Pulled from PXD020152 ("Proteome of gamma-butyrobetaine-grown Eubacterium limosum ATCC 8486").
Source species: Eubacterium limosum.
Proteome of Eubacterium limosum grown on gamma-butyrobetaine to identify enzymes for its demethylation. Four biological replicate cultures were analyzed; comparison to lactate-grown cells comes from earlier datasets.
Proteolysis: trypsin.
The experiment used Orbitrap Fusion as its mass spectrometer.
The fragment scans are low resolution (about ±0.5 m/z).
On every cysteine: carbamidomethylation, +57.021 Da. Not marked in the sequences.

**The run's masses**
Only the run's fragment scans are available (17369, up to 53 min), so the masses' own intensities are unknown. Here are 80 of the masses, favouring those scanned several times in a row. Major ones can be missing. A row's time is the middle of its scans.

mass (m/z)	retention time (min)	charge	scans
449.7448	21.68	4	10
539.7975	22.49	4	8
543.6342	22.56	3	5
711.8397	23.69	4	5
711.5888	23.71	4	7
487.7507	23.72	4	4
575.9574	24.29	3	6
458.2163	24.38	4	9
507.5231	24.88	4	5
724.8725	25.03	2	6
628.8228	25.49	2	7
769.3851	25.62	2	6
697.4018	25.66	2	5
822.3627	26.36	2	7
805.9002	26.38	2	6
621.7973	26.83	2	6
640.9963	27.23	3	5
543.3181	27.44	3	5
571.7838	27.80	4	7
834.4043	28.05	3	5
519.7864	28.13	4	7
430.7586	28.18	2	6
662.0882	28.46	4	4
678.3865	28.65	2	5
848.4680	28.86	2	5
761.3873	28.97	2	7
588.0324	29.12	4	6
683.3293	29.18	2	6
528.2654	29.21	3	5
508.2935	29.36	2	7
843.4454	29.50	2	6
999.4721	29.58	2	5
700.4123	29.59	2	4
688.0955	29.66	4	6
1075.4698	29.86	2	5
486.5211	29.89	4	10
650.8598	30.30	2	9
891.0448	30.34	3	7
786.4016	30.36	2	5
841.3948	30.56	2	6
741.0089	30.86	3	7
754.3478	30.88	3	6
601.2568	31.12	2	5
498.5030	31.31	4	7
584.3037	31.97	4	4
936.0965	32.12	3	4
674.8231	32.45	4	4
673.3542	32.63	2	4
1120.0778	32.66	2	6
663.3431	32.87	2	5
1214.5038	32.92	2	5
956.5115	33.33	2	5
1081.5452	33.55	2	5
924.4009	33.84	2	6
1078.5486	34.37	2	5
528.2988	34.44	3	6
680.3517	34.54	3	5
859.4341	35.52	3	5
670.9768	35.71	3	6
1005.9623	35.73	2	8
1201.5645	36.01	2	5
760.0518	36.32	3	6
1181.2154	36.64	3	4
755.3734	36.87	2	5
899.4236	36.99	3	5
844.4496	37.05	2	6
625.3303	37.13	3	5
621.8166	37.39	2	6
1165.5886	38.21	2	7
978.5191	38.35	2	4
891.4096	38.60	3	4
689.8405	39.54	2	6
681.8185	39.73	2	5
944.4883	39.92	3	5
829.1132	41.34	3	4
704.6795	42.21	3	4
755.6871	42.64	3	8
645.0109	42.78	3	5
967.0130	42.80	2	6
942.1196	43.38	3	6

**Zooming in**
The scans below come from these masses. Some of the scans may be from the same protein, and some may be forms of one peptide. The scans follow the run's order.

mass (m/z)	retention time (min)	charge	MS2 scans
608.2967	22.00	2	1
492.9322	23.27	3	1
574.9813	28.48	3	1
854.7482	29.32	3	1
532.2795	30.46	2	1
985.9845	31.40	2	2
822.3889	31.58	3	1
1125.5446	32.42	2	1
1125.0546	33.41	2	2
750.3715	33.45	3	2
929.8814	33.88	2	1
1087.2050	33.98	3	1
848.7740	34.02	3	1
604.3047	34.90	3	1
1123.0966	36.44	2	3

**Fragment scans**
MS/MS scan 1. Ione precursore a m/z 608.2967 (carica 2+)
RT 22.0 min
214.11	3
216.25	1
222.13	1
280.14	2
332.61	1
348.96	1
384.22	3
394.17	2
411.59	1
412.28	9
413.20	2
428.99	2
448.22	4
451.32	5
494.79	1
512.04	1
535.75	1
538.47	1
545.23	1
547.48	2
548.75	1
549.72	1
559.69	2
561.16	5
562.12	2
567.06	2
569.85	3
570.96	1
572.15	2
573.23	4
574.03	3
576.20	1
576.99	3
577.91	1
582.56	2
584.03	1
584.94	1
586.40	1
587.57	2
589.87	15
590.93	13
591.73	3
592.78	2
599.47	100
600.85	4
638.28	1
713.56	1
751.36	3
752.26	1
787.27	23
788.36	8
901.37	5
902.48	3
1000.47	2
Rank 1: QSVNPELEDGK
Estimated confidence: 99%
From: G5 domain-containing protein (B2M23_18715, A0AAC9QXJ2)
Peaks accounted for: b4-NH3 412.28 | b4-NH3 iso1 413.20 | b4 428.99 | y4 448.22 | y8 2+ 451.32 | y5 561.16 | y5 iso1 562.12 | p-H2O 2+ 599.47 | b7-NH3 751.36 | b7-NH3 iso1 752.26 | y7 787.27 | y7 iso1 788.36 | y8 901.37 | y8 iso1 902.48 | y9 1000.47

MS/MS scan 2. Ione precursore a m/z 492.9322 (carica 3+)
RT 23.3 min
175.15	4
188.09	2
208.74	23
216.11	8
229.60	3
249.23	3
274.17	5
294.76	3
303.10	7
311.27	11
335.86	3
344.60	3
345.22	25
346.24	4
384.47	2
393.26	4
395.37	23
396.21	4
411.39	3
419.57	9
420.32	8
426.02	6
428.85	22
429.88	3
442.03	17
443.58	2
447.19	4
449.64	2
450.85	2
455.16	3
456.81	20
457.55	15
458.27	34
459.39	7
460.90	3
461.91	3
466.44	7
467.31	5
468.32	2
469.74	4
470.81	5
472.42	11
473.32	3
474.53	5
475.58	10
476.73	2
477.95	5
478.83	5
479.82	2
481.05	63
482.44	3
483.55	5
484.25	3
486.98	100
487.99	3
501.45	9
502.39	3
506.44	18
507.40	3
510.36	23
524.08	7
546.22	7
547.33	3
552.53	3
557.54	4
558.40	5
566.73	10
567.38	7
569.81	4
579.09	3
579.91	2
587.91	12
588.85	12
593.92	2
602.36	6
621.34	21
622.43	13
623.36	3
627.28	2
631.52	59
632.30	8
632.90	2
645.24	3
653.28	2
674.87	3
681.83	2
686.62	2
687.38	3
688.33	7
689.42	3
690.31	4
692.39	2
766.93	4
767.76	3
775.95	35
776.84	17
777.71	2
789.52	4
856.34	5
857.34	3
Rank 1: NTSQKEPAYIAVR
Estimated confidence: 99%
From: Uncharacterized protein (B2M23_09160, A0AAC9QU81)
Peaks accounted for: y1 175.15 | b2 216.11 | y2 274.17 | b3 303.10 | y5 2+ 311.27 | y3 345.22 | y7 2+ 395.37 | b8 2+ 428.85 | y4 458.27 | y4 iso1 459.39 | p-H2O 3+ 486.98 | b9-H2O 2+ 501.45 | b9 2+ 510.36 | b10 2+ 566.73 | y10 2+ 587.91 | y5 621.34 | y11 2+ 631.52 | b6 688.33 | b6 iso1 689.42 | y6 692.39 | y7 789.52 | b8 856.34 | b8 iso1 857.34

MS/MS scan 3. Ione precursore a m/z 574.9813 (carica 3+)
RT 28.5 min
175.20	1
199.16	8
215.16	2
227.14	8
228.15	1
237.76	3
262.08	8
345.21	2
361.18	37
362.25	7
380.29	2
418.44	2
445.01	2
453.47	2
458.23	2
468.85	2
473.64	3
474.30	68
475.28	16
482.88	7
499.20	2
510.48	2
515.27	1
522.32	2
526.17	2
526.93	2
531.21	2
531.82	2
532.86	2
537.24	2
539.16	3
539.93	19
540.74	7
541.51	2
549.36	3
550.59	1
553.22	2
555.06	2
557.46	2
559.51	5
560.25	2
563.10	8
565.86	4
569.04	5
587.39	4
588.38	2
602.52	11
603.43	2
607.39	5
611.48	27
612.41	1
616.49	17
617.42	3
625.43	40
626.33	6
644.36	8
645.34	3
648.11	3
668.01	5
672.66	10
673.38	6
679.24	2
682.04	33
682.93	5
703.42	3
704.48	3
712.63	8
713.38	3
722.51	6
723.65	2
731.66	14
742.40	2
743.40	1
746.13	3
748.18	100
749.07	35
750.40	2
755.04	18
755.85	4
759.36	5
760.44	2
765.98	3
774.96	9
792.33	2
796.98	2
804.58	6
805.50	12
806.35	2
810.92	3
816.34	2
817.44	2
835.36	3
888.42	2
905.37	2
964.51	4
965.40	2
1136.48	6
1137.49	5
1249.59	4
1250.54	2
Rank 1: ITDKLTYEDGILVSR
Estimated confidence: 99%
From: G5 domain-containing protein (B2M23_18715, A0AAC9QXJ2)
Peaks accounted for: b2 215.16 | y2 262.08 | y3 361.18 | y3 iso1 362.25 | y7 2+ 380.29 | b4 458.23 | y4 474.30 | y4 iso1 475.28 | b8 2+ 482.88 | y9 2+ 526.17 | y5 587.39 | y5 iso1 588.38 | b11-H2O 2+ 616.49 | b11 2+ 625.43 | y6 644.36 | y6 iso1 645.34 | b12 2+ 682.04 | b13 2+ 731.66 | y7-NH3 742.40 | y13 2+ 755.04 | y7 759.36 | y7 iso1 760.44 | b14 2+ 774.96 | y14 2+ 805.50 | b7 835.36 | y8 888.42 | b8 964.51 | b8 iso1 965.40 | b10 1136.48 | b10 iso1 1137.49 | b11 1249.59 | b11 iso1 1250.54

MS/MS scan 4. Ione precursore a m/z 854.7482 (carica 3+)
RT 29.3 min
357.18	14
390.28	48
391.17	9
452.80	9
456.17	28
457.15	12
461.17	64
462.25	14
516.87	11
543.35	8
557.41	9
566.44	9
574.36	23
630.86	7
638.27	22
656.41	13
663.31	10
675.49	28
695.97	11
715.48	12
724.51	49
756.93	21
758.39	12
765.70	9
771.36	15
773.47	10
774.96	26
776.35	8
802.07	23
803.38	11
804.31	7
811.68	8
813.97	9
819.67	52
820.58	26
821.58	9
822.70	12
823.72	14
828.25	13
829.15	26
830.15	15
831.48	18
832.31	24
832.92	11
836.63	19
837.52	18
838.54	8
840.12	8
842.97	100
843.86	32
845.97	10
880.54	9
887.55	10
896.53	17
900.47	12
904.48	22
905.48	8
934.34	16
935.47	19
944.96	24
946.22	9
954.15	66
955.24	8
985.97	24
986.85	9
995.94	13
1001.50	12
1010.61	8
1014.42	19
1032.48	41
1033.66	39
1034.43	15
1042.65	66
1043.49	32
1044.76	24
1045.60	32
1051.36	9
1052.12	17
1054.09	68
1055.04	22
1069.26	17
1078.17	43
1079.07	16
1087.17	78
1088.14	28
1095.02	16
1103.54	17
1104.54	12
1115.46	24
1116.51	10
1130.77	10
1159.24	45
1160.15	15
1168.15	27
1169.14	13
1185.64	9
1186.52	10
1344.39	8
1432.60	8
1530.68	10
Rank 1: NIEVSLDENTGN[Deamidated]GSVQTQTLASQR
Estimated confidence: 95%
From: G5 domain-containing protein (B2M23_18715, A0AAC9QXJ2)
Peaks accounted for: b3 357.18 | y3 390.28 | y3 iso1 391.17 | y8 2+ 452.80 | b4 456.17 | b4 iso1 457.15 | y4 461.17 | y4 iso1 462.25 | y9 2+ 516.87 | b5 543.35 | y10 2+ 566.44 | y5 574.36 | y12 2+ or b6-H2O 638.27 | y13 2+ 695.97 | y14 2+ 724.51 | b15-H2O 2+ 756.93 | b7 771.36 | y15 2+ 774.96 | y7 803.38 | y16 2+ 832.31 | b17 2+ 880.54 | y17 2+ 896.53 | y8 904.48 | y8 iso1 905.48 | b18-H2O 2+ 935.47 | y18 2+ 954.15 | y19 2+ 1010.61 | b9 1014.42 | y9 1032.48 | b20-H2O 2+ 1042.65 | b20 2+ 1051.36 | y20 2+ 1054.09 | b21-H2O 2+ 1078.17 | b21 2+ 1087.17 | y21 2+ 1103.54 | b10 1115.46 | b10 iso1 1116.51 | b22 2+ 1130.77 | y22 2+ 1168.15 | b23-H2O 2+ 1185.64 | b15 1530.68

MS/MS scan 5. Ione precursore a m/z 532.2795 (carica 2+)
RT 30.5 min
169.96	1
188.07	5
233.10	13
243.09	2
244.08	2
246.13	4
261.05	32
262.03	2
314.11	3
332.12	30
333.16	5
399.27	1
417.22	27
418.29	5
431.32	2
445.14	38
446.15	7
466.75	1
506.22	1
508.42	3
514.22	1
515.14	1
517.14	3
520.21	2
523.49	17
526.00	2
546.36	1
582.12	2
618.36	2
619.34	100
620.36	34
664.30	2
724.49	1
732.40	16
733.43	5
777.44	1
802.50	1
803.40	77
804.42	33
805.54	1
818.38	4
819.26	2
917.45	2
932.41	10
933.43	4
Rank 1: MEAIPFEVK
Estimated confidence: 99%
From: G5 domain-containing protein (B2M23_18715, A0AAC9QXJ2)
Peaks accounted for: a2 233.10 | b2-H2O 243.09 | b2-NH3 244.08 | y2 246.13 | b2 261.05 | b3-H2O 314.11 | b3 332.12 | a4 417.22 | b4 445.14 | b4 iso1 446.15 | p-H2O 2+ 523.49 | y5 619.34 | y5 iso1 620.36 | y6 732.40 | y6 iso1 733.43 | y7 803.40 | y7 iso1 804.42 | b7 818.38 | b7 iso1 819.26 | b8 917.45 | y8 932.41 | y8 iso1 933.43

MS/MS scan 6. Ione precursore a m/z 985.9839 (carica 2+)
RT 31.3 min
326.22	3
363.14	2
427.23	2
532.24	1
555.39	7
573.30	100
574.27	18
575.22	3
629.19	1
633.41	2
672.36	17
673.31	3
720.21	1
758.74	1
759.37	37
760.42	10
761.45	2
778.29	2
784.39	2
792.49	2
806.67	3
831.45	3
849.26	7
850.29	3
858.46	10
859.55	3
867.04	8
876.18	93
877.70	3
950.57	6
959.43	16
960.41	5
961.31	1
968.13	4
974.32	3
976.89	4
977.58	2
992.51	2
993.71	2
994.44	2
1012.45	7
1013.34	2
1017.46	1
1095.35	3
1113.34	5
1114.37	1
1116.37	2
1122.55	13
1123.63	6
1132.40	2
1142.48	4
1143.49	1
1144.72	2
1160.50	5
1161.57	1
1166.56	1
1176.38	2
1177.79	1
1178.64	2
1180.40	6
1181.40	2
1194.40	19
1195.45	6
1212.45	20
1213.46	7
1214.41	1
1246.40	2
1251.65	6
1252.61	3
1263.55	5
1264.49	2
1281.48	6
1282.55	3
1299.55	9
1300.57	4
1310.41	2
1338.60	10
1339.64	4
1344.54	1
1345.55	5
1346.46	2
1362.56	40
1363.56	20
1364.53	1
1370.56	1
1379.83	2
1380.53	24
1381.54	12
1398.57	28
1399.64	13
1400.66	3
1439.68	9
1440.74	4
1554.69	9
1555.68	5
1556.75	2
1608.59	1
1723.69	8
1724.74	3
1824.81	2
Rank 1: GYPVDTSEYTVSVPLDTK
Estimated confidence: 99%
From: G5 domain-containing protein (B2M23_18715, A0AAC9QXJ2)
Peaks accounted for: y3 363.14 | y5 573.30 | y5 iso1 574.27 | y6 672.36 | y6 iso1 673.31 | y7 759.37 | y7 iso1 760.42 | b8 849.26 | b8 iso1 850.29 | y8 858.46 | y8 iso1 859.55 | y16 2+ 876.18 | y9 959.43 | y9 iso1 960.41 | p-H2O 2+ 976.89 | b9 1012.45 | b9 iso1 1013.34 | b10-H2O 1095.35 | b10 1113.34 | b10 iso1 1114.37 | y10 1122.55 | y10 iso1 1123.63 | b11-H2O 1194.40 | b11-H2O iso1 1195.45 | b11 1212.45 | b11 iso1 1213.46 | y11 1251.65 | y11 iso1 1252.61 | b12-H2O 1281.48 | b12-H2O iso1 1282.55 | b12 1299.55 | b12 iso1 1300.57 | y12 1338.60 | y12 iso1 1339.64 | b13-H2O 1380.53 | b13-H2O iso1 1381.54 | b13 1398.57 | b13 iso1 1399.64 | y13 1439.68 | y13 iso1 1440.74 | y14 1554.69 | y14 iso1 1555.68 | b16 1723.69 | b16 iso1 1724.74 | b17 1824.81

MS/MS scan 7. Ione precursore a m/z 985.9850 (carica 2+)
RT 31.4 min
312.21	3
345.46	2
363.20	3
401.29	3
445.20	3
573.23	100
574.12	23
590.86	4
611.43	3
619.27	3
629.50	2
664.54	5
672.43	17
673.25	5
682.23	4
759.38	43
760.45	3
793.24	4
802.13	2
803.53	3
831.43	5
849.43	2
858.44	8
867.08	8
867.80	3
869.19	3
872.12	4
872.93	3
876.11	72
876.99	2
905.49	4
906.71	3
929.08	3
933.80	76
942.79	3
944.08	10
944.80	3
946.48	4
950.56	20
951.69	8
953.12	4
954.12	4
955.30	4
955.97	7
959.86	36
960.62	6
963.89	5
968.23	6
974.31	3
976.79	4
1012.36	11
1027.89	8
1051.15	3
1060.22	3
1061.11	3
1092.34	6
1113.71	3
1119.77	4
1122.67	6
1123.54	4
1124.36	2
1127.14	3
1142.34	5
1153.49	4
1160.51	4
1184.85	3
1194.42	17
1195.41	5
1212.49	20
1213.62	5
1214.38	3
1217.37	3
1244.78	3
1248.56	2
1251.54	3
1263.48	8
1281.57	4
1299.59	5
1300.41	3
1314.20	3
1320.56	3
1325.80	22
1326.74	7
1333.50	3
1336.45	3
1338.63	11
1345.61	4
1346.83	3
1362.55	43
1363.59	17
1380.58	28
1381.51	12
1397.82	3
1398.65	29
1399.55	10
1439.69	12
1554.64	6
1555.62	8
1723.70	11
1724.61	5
Same precursor as scan 6 and at about the same time. Recurring here: that scan's y7, y8, y10, y11, y12, y13, y14 and y16 2+.
Rank 1: GYPVDTSEYTVSVPLDTK
Estimated confidence: 99%
From: G5 domain-containing protein (B2M23_18715, A0AAC9QXJ2)
Peaks accounted for: y3 363.20 | y5 573.23 | y5 iso1 574.12 | y6 672.43 | y6 iso1 673.25 | y7 759.38 | y7 iso1 760.45 | b8-H2O 831.43 | b8 849.43 | y8 858.44 | y16-H2O 2+ 867.08 | y16 2+ 876.11 | b9 1012.36 | y10 1122.67 | y10 iso1 1123.54 | b11-H2O 1194.42 | b11-H2O iso1 1195.41 | b11 1212.49 | b11 iso1 1213.62 | y11 1251.54 | b12-H2O 1281.57 | b12 1299.59 | b12 iso1 1300.41 | y12-H2O 1320.56 | y12 1338.63 | b13-H2O 1380.58 | b13-H2O iso1 1381.51 | b13 1398.65 | b13 iso1 1399.55 | y13 1439.69 | y14 1554.64 | b16 1723.70 | b16 iso1 1724.61

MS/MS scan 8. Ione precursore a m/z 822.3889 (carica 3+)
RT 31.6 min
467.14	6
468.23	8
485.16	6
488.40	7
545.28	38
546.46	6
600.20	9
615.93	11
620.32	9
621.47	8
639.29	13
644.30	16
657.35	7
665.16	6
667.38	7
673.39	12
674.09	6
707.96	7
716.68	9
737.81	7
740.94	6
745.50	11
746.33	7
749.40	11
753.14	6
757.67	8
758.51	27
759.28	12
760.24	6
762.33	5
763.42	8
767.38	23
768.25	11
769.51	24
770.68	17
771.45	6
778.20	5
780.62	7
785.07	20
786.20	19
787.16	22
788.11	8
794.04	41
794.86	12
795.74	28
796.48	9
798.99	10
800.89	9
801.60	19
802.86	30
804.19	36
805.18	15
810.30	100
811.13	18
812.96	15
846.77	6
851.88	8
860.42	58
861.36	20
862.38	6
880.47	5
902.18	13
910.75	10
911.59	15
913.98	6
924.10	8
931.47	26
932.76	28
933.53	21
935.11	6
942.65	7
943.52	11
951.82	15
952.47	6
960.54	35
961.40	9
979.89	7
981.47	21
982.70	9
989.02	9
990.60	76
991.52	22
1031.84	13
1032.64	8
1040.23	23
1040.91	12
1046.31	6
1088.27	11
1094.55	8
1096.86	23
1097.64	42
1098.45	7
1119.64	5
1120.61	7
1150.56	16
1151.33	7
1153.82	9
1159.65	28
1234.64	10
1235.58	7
Rank 1: GTLNVDGN[Deamidated]GHTYDSTADTVGDLLK at M+1
Estimated confidence: 90%
From: G5 domain-containing protein (B2M23_18715, A0AAC9QXJ2)
Peaks accounted for: b5-NH3 468.23 | b5 485.16 | y4 488.40 | y5 545.28 | y5 iso1 546.46 | b6 600.20 | b12 2+ 615.93 | b7-H2O 639.29 | y6 644.30 | b7 657.35 | b13 2+ 673.39 | b14 2+ 716.68 | y7 745.50 | b15 2+ 767.38 | b16-H2O 2+ 794.04 | b16 2+ 802.86 | y8 860.42 | y8 iso1 861.36 | b18 2+ 910.75 | y9 931.47 | b19 2+ 960.54 | b20 2+ 989.02 | y19 2+ 990.60 | y20 2+ 1040.23 | y11 1119.64 | y22 2+ 1153.82 | b23 2+ 1159.65 | y12 1234.64 | y12 iso1 1235.58

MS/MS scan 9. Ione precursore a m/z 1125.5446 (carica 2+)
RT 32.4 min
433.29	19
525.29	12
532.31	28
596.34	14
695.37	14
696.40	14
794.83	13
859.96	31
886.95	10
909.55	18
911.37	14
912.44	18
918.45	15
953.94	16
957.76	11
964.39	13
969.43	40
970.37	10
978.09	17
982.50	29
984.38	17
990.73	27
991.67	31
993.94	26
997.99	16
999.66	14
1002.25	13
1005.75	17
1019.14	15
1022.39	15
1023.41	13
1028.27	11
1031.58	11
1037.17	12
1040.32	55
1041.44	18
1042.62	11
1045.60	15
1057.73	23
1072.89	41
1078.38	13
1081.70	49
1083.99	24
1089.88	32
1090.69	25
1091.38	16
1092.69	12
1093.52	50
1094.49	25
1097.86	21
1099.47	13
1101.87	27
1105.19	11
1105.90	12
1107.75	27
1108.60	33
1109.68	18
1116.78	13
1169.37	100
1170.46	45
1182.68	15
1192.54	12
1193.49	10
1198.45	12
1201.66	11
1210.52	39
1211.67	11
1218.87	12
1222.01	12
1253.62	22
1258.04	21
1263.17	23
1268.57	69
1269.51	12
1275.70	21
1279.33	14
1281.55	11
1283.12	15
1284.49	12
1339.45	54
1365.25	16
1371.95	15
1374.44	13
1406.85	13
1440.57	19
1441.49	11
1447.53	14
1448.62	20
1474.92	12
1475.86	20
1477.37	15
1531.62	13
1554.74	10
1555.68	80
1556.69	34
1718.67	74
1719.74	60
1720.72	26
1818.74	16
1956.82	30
Rank 1: AVVYVYN[Deamidated]TAVEAGSETSDVFK
Estimated confidence: 95%
From: Uncharacterized protein (B2M23_09160, A0AAC9QU81)
Peaks accounted for: b4 433.29 | b5 532.31 | b6 695.37 | y16 2+ 859.96 | y17 2+ 909.55 | b8 911.37 | y8 912.44 | b9-H2O 964.39 | y9 969.43 | y9 iso1 970.37 | b9 982.50 | y10-H2O 1022.39 | y10 1040.32 | y10 iso1 1041.44 | y20 2+ 1089.88 | y11 1169.37 | y11 iso1 1170.46 | b11-H2O 1192.54 | b11 1210.52 | b11 iso1 1211.67 | a12 1253.62 | y12 1268.57 | y12 iso1 1269.51 | b12 1281.55 | y13 1339.45 | y14 1440.57 | y14 iso1 1441.49 | b15 1554.74 | y15 1555.68 | y15 iso1 1556.69 | y16 1718.67 | y16 iso1 1719.74 | b19 1956.82

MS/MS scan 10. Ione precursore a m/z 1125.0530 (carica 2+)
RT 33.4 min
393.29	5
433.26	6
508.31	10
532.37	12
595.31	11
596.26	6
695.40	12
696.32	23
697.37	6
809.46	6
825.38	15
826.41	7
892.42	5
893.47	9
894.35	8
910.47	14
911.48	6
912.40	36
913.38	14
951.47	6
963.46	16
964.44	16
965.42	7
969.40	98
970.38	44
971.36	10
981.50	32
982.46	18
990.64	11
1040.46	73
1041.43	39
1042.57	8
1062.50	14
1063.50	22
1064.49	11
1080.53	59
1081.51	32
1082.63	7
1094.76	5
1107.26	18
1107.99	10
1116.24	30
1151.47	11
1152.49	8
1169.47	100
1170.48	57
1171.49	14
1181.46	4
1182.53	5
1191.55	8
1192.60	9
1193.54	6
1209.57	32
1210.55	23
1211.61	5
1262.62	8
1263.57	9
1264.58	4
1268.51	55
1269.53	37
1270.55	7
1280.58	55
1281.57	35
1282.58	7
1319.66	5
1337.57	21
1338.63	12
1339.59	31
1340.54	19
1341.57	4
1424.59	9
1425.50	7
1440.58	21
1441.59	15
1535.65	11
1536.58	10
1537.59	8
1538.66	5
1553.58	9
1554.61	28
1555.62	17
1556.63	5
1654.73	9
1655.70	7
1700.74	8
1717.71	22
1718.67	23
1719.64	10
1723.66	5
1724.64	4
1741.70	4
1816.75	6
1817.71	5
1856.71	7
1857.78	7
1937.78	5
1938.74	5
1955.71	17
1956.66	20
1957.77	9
Compared with scan 9, this peptide measures about 0.98 Da lighter. Recurring here: that scan's b6, y8, y9, y10, y11, y12, y13 and y14.
Rank 1: AVVYVYNTAVEAGSETSDVFK
Estimated confidence: 99%
From: Uncharacterized protein (B2M23_09160, A0AAC9QU81)
Peaks accounted for: y3 393.29 | b4 433.26 | y4 508.31 | b5 532.37 | y5 595.31 | y5 iso1 596.26 | b6 695.40 | y6 696.32 | y6 iso1 697.37 | b7 809.46 | y7 825.38 | y7 iso1 826.41 | b8-H2O 892.42 | b8-NH3 893.47 | b8 910.47 | b8 iso1 911.48 | y8 912.40 | y8 iso1 913.38 | y9-H2O 951.47 | b9-H2O 963.46 | y9 969.40 | y9 iso1 970.38 | b9 981.50 | b9 iso1 982.46 | y18 2+ 990.64 | y10 1040.46 | y10 iso1 1041.43 | b10-H2O 1062.50 | b10-NH3 1063.50 | b10-NH3 iso1 1064.49 | b10 1080.53 | b10 iso1 1081.51 | p-H2O 2+ 1116.24 | y11-H2O 1151.47 | y11 1169.47 | y11 iso1 1170.48 | b11-H2O 1191.55 | b11-NH3 1192.60 | b11-NH3 iso1 1193.54 | b11 1209.57 | b11 iso1 1210.55 | b12-H2O 1262.62 | b12-NH3 1263.57 | b12-NH3 iso1 1264.58 | y12 1268.51 | y12 iso1 1269.53 | b12 1280.58 | b12 iso1 1281.57 | b13-H2O 1319.66 | b13 1337.57 | b13 iso1 1338.63 | y13 1339.59 | y13 iso1 1340.54 | b14 1424.59 | b14 iso1 1425.50 | y14 1440.58 | y14 iso1 1441.59 | b15-H2O 1535.65 | b15-H2O iso1 1536.58 | b15 1553.58 | y15 1554.61 | y15 iso1 1555.62 | b16 1654.73 | b16 iso1 1655.70 | y16-NH3 1700.74 | y16 1717.71 | y16 iso1 1718.67 | b17-H2O 1723.66 | b17-H2O iso1 1724.64 | b17 1741.70 | y17 1816.75 | y17 iso1 1817.71 | b18 1856.71 | b18 iso1 1857.78 | b19-H2O 1937.78 | b19-H2O iso1 1938.74

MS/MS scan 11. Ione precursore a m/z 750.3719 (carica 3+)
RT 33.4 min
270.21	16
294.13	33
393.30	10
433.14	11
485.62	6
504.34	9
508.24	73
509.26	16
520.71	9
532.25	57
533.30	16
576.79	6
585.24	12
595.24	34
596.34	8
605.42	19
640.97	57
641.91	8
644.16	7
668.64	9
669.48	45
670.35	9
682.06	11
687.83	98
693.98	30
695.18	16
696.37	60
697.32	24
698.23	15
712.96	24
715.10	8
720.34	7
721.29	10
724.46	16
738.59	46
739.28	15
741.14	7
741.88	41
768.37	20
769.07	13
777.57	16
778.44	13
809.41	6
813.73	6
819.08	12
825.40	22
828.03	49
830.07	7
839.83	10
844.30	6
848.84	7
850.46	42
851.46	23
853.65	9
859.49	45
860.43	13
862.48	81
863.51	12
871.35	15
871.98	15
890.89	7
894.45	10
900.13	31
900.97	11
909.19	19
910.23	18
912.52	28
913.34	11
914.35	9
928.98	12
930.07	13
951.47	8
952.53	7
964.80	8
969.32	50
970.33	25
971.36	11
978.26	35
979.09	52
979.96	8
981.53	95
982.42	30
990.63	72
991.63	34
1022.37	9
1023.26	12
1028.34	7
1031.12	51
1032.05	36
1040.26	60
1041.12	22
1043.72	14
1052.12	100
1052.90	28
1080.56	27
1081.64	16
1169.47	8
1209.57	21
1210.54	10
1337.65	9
Same neutral mass as scan 10, at another charge and at about the same time. The peaks in common include scan 10's y4, y5, y6, y7, y8, y9, y11 and y18 2+.
Rank 1: AVVYVYNTAVEAGSETSDVFK
Estimated confidence: 99%
From: Uncharacterized protein (B2M23_09160, A0AAC9QU81)
Peaks accounted for: b3 270.21 | y2 294.13 | y3 393.30 | b4 433.14 | y4 508.24 | y4 iso1 509.26 | y10 2+ 520.71 | b5 532.25 | b5 iso1 533.30 | y11 2+ 585.24 | y5 595.24 | y5 iso1 596.34 | b11 2+ 605.42 | b12 2+ 640.97 | b13 2+ 669.48 | y6 696.37 | y6 iso1 697.32 | b14 2+ 712.96 | y14 2+ 721.29 | b15-H2O 2+ 768.37 | b15 2+ 777.57 | b7 809.41 | b16-H2O 2+ 819.08 | y7 825.40 | b16 2+ 828.03 | y16 2+ 859.49 | b17-H2O 2+ 862.48 | b17 2+ 871.35 | y17 2+ 909.19 | y8 912.52 | y8 iso1 913.34 | b18 2+ 928.98 | y9-H2O 951.47 | y9 969.32 | y9 iso1 970.33 | b19 2+ 978.26 | b9 981.53 | b9 iso1 982.42 | y18 2+ 990.63 | y19 2+ 1040.26 | b20 2+ 1052.12 | b10 1080.56 | b10 iso1 1081.64 | y11 1169.47 | b11 1209.57 | b11 iso1 1210.54 | b13 1337.65

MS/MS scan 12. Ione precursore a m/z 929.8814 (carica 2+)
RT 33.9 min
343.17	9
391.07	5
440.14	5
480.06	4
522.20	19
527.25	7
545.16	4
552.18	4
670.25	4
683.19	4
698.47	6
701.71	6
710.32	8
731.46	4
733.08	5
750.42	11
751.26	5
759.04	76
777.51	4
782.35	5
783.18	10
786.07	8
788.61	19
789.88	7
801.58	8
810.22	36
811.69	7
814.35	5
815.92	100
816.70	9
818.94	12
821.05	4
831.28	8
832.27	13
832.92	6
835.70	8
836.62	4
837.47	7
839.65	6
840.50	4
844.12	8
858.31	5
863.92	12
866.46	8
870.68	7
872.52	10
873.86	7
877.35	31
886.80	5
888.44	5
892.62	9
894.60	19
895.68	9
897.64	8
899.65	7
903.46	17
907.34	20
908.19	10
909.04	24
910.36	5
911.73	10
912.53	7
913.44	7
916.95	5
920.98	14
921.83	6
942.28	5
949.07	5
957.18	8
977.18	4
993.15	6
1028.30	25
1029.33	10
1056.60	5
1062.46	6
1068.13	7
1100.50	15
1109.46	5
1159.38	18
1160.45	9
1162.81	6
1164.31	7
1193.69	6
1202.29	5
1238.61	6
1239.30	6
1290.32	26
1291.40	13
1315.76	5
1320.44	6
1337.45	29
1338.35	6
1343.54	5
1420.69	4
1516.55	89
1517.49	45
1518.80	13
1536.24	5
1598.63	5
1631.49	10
Rank 1: DINPEMMDEYVMEDK
Estimated confidence: 99%
From: Uncharacterized protein (B2M23_10165, A0AAC9QUF8)
Peaks accounted for: b3 343.17 | y3 391.07 | b4 440.14 | y4 522.20 | b5-NH3 552.18 | b6-NH3 683.19 | y11 2+ 710.32 | y12 2+ 759.04 | y13 2+ 815.92 | b7 831.28 | y14 2+ 872.52 | p-H2O 2+ 920.98 | y8 1028.30 | y8 iso1 1029.33 | y9 1159.38 | y9 iso1 1160.45 | y10 1290.32 | y10 iso1 1291.40 | b11-NH3 1320.44 | b11 1337.45 | b11 iso1 1338.35 | y12 1516.55 | y12 iso1 1517.49

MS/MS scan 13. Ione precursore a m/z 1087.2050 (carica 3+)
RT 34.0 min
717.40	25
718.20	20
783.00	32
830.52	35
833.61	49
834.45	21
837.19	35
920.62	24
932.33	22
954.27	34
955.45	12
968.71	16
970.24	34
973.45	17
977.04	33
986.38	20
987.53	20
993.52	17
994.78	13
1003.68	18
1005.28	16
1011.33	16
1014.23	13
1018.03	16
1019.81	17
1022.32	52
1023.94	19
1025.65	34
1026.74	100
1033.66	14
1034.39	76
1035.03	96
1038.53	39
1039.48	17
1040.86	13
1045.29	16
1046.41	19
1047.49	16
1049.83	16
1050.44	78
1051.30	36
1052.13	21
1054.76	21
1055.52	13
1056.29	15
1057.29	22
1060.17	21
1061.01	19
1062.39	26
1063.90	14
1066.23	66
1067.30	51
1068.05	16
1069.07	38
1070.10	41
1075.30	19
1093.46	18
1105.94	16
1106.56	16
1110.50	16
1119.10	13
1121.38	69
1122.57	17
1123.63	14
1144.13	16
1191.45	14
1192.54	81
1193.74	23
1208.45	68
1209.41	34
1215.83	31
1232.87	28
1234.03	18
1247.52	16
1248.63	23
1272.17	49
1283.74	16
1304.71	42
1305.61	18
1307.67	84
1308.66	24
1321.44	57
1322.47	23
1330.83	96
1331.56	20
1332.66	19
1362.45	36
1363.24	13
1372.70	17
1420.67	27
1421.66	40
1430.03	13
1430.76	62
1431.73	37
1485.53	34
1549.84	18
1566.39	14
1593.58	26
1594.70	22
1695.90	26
Rank 1: SVNVHDNANAADIKDFQIDAAGYLAQVQSGK
Estimated confidence: 99%
From: Uncharacterized protein (B2M23_09160, A0AAC9QU81)
Peaks accounted for: y7 717.40 | b15 2+ 783.00 | y8 830.52 | b8 837.19 | b17 2+ 920.62 | y27 3+ 954.27 | y18 2+ 970.24 | b18 2+ 977.04 | y9 993.52 | b10 1022.32 | y19 2+ 1026.74 | b19 2+ 1034.39 | b30 3+ 1038.53 | y10 1050.44 | y10 iso1 1051.30 | b20 2+ 1070.10 | b11 1093.46 | y11 1121.38 | y11 iso1 1122.57 | b12-NH3 1191.45 | y12 1192.54 | y12 iso1 1193.74 | b12 1208.45 | b12 iso1 1209.41 | b23 2+ 1215.83 | y24 2+ 1247.52 | b24 2+ 1272.17 | y25 2+ 1304.71 | y13 or b25 2+ 1307.67 | b13 1321.44 | b13 iso1 1322.47 | y26 2+ 1362.45 | y14 1420.67 | y27 2+ 1430.76 | b28 2+ 1485.53 | y16 1695.90

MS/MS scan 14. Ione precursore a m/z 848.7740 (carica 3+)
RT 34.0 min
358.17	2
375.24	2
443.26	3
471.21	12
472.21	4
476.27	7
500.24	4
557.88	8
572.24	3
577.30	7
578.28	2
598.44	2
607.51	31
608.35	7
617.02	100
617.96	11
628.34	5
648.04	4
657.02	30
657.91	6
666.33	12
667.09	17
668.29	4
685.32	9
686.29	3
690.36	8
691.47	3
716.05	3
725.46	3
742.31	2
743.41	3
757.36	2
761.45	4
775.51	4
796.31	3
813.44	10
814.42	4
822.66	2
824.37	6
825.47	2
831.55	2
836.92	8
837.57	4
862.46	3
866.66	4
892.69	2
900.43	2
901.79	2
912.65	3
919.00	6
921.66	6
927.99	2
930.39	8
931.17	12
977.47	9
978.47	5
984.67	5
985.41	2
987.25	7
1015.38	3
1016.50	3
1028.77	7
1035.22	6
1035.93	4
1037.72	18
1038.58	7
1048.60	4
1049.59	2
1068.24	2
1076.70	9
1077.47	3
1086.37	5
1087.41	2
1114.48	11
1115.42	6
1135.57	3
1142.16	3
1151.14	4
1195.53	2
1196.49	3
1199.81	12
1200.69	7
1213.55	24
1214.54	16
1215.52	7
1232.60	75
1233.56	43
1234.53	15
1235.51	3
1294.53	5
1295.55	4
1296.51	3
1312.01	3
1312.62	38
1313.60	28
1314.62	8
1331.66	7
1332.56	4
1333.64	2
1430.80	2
Rank 1: DQNITLGASDVVVPSADTALTTEVK
Estimated confidence: 99%
From: G5 domain-containing protein (B2M23_18715, A0AAC9QXJ2)
Peaks accounted for: y3 375.24 | b4 471.21 | b4 iso1 472.21 | y4 476.27 | b5 572.24 | y5 577.30 | y5 iso1 578.28 | b12 2+ 607.51 | y12 2+ 617.02 | b13 2+ 657.02 | y13 2+ 666.33 | b6 685.32 | b6 iso1 686.29 | y6 690.36 | y6 iso1 691.47 | b7 742.31 | y7-H2O 743.41 | y7 761.45 | b8-NH3 796.31 | b8 813.44 | b8 iso1 814.42 | y8 862.46 | b9 900.43 | y9 977.47 | y9 iso1 978.47 | b10 1015.38 | b10 iso1 1016.50 | y21 2+ 1037.72 | y10 1048.60 | y10 iso1 1049.59 | b22-H2O 2+ 1076.70 | b11 1114.48 | b11 iso1 1115.42 | y11 1135.57 | y23 2+ 1151.14 | b12-H2O 1195.53 | b24 2+ 1199.81 | b12 1213.55 | b12 iso1 1214.54 | y12 1232.60 | y12 iso1 1233.56 | b13 1312.62 | b13 iso1 1313.60 | y13 1331.66 | y13 iso1 1332.56 | y14 1430.80

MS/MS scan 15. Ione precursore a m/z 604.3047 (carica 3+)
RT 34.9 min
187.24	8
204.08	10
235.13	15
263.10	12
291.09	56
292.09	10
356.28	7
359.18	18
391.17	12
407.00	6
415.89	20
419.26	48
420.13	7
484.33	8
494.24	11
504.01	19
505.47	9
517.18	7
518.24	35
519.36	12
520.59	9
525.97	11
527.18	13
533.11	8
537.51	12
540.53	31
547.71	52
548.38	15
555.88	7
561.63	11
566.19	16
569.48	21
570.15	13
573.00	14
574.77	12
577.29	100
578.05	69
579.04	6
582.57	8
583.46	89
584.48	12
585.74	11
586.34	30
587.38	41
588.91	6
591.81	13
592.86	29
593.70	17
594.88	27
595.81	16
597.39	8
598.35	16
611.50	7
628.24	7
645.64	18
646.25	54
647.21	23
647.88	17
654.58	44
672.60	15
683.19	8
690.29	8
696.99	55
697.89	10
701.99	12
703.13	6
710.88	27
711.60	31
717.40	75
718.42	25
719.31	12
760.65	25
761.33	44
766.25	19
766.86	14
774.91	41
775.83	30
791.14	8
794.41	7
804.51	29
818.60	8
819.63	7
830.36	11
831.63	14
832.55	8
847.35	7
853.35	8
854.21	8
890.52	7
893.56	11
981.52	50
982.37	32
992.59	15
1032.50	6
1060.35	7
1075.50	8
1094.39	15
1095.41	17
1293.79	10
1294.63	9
Rank 1: DFQIDAAGYLAQVQSGK
Estimated confidence: 99%
From: Uncharacterized protein (B2M23_09160, A0AAC9QU81)
Peaks accounted for: y2 204.08 | a2 235.13 | b2 263.10 | y3 291.09 | y7 2+ 359.18 | b3 391.17 | y8 2+ 415.89 | y4 419.26 | y4 iso1 420.13 | y5 518.24 | y5 iso1 519.36 | y10 2+ 525.97 | b10 2+ 547.71 | y11 2+ 561.63 | b11 2+ 583.46 | p-H2O 3+ 598.35 | y6-H2O 628.24 | y6 646.25 | y6 iso1 647.21 | y13 2+ 654.58 | b6 690.29 | b13 2+ 696.99 | y14 2+ 710.88 | y7 717.40 | y7 iso1 718.42 | b7 761.33 | y15 2+ 774.91 | b15 2+ 804.51 | b9 981.52 | b9 iso1 982.37 | y10-H2O 1032.50

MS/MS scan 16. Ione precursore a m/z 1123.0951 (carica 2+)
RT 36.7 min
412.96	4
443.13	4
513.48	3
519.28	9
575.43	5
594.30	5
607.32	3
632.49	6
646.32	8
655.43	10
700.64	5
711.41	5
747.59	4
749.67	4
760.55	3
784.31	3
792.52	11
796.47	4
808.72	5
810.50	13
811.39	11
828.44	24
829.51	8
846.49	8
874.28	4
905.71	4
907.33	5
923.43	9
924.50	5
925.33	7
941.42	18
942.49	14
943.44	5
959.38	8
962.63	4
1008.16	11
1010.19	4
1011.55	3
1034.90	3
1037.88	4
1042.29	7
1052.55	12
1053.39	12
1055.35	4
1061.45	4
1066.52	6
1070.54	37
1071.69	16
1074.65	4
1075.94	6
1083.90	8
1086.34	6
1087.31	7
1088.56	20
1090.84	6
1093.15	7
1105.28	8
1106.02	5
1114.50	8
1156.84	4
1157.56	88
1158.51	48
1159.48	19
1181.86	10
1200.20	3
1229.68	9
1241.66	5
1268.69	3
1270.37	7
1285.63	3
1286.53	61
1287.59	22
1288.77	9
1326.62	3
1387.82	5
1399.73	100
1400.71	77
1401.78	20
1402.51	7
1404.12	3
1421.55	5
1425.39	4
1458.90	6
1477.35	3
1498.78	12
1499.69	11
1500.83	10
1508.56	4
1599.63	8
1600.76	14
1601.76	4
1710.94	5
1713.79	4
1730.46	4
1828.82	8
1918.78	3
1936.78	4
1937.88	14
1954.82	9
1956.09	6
Rank 1: ETVSTQTVLEPVTEVIEVGSK
Estimated confidence: 99%
From: G5 domain-containing protein (B2M23_18715, A0AAC9QXJ2)
Peaks accounted for: y5 519.28 | b6 646.32 | b8-H2O 828.44 | b8-H2O iso1 829.51 | b8 846.49 | b9-H2O 941.42 | b9 959.38 | y19 2+ 1008.16 | b10-H2O 1070.54 | b10-H2O iso1 1071.69 | b10 1088.56 | y11 1157.56 | y11 iso1 1158.51 | y12-H2O 1268.69 | y12 1286.53 | y12 iso1 1287.59 | y13 1399.73 | y13 iso1 1400.71 | y14 1498.78 | y14 iso1 1499.69 | y16-NH3 1710.94 | b18-NH3 1937.88

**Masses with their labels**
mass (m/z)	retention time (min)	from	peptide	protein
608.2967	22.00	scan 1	QSVNPELEDGK	G5 domain-containing protein (A0AAC9QXJ2)
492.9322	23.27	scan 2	NTSQKEPAYIAVR	Uncharacterized protein (A0AAC9QU81)
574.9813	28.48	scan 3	ITDKLTYEDGILVSR	G5 domain-containing protein (A0AAC9QXJ2)
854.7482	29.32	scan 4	NIEVSLDENTGN[Deamidated]GSVQTQTLASQR	G5 domain-containing protein (A0AAC9QXJ2)
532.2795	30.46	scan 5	MEAIPFEVK	G5 domain-containing protein (A0AAC9QXJ2)
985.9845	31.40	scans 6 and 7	GYPVDTSEYTVSVPLDTK	G5 domain-containing protein (A0AAC9QXJ2)
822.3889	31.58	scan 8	GTLNVDGN[Deamidated]GHTYDSTADTVGDLLK at M+1	G5 domain-containing protein (A0AAC9QXJ2)
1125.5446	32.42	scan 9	AVVYVYN[Deamidated]TAVEAGSETSDVFK	Uncharacterized protein (A0AAC9QU81)
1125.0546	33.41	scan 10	AVVYVYNTAVEAGSETSDVFK	Uncharacterized protein (A0AAC9QU81)
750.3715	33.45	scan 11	AVVYVYNTAVEAGSETSDVFK	Uncharacterized protein (A0AAC9QU81)
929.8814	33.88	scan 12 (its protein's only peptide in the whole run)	DINPEMMDEYVMEDK	Uncharacterized protein (A0AAC9QUF8) (rests on one peptide)
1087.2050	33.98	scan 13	SVNVHDNANAADIKDFQIDAAGYLAQVQSGK	Uncharacterized protein (A0AAC9QU81)
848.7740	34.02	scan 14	DQNITLGASDVVVPSADTALTTEVK	G5 domain-containing protein (A0AAC9QXJ2)
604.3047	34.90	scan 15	DFQIDAAGYLAQVQSGK	Uncharacterized protein (A0AAC9QU81)
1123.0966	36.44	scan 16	ETVSTQTVLEPVTEVIEVGSK	G5 domain-containing protein (A0AAC9QXJ2)

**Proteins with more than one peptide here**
- Scans 1, 3, 4, 5, 6, 7, 8, 14 and 16: 8 peptides of G5 domain-containing protein (B2M23_18715, A0AAC9QXJ2). These scans cover residues 36-59, 71-88, 103-151, 166-185 and 199-234 of its 465 residues.
- Scans 2, 9, 10, 11, 13 and 15: 4 peptides of Uncharacterized protein (B2M23_09160, A0AAC9QU81). These scans cover residues 93-105 and 146-197 of its 211 residues.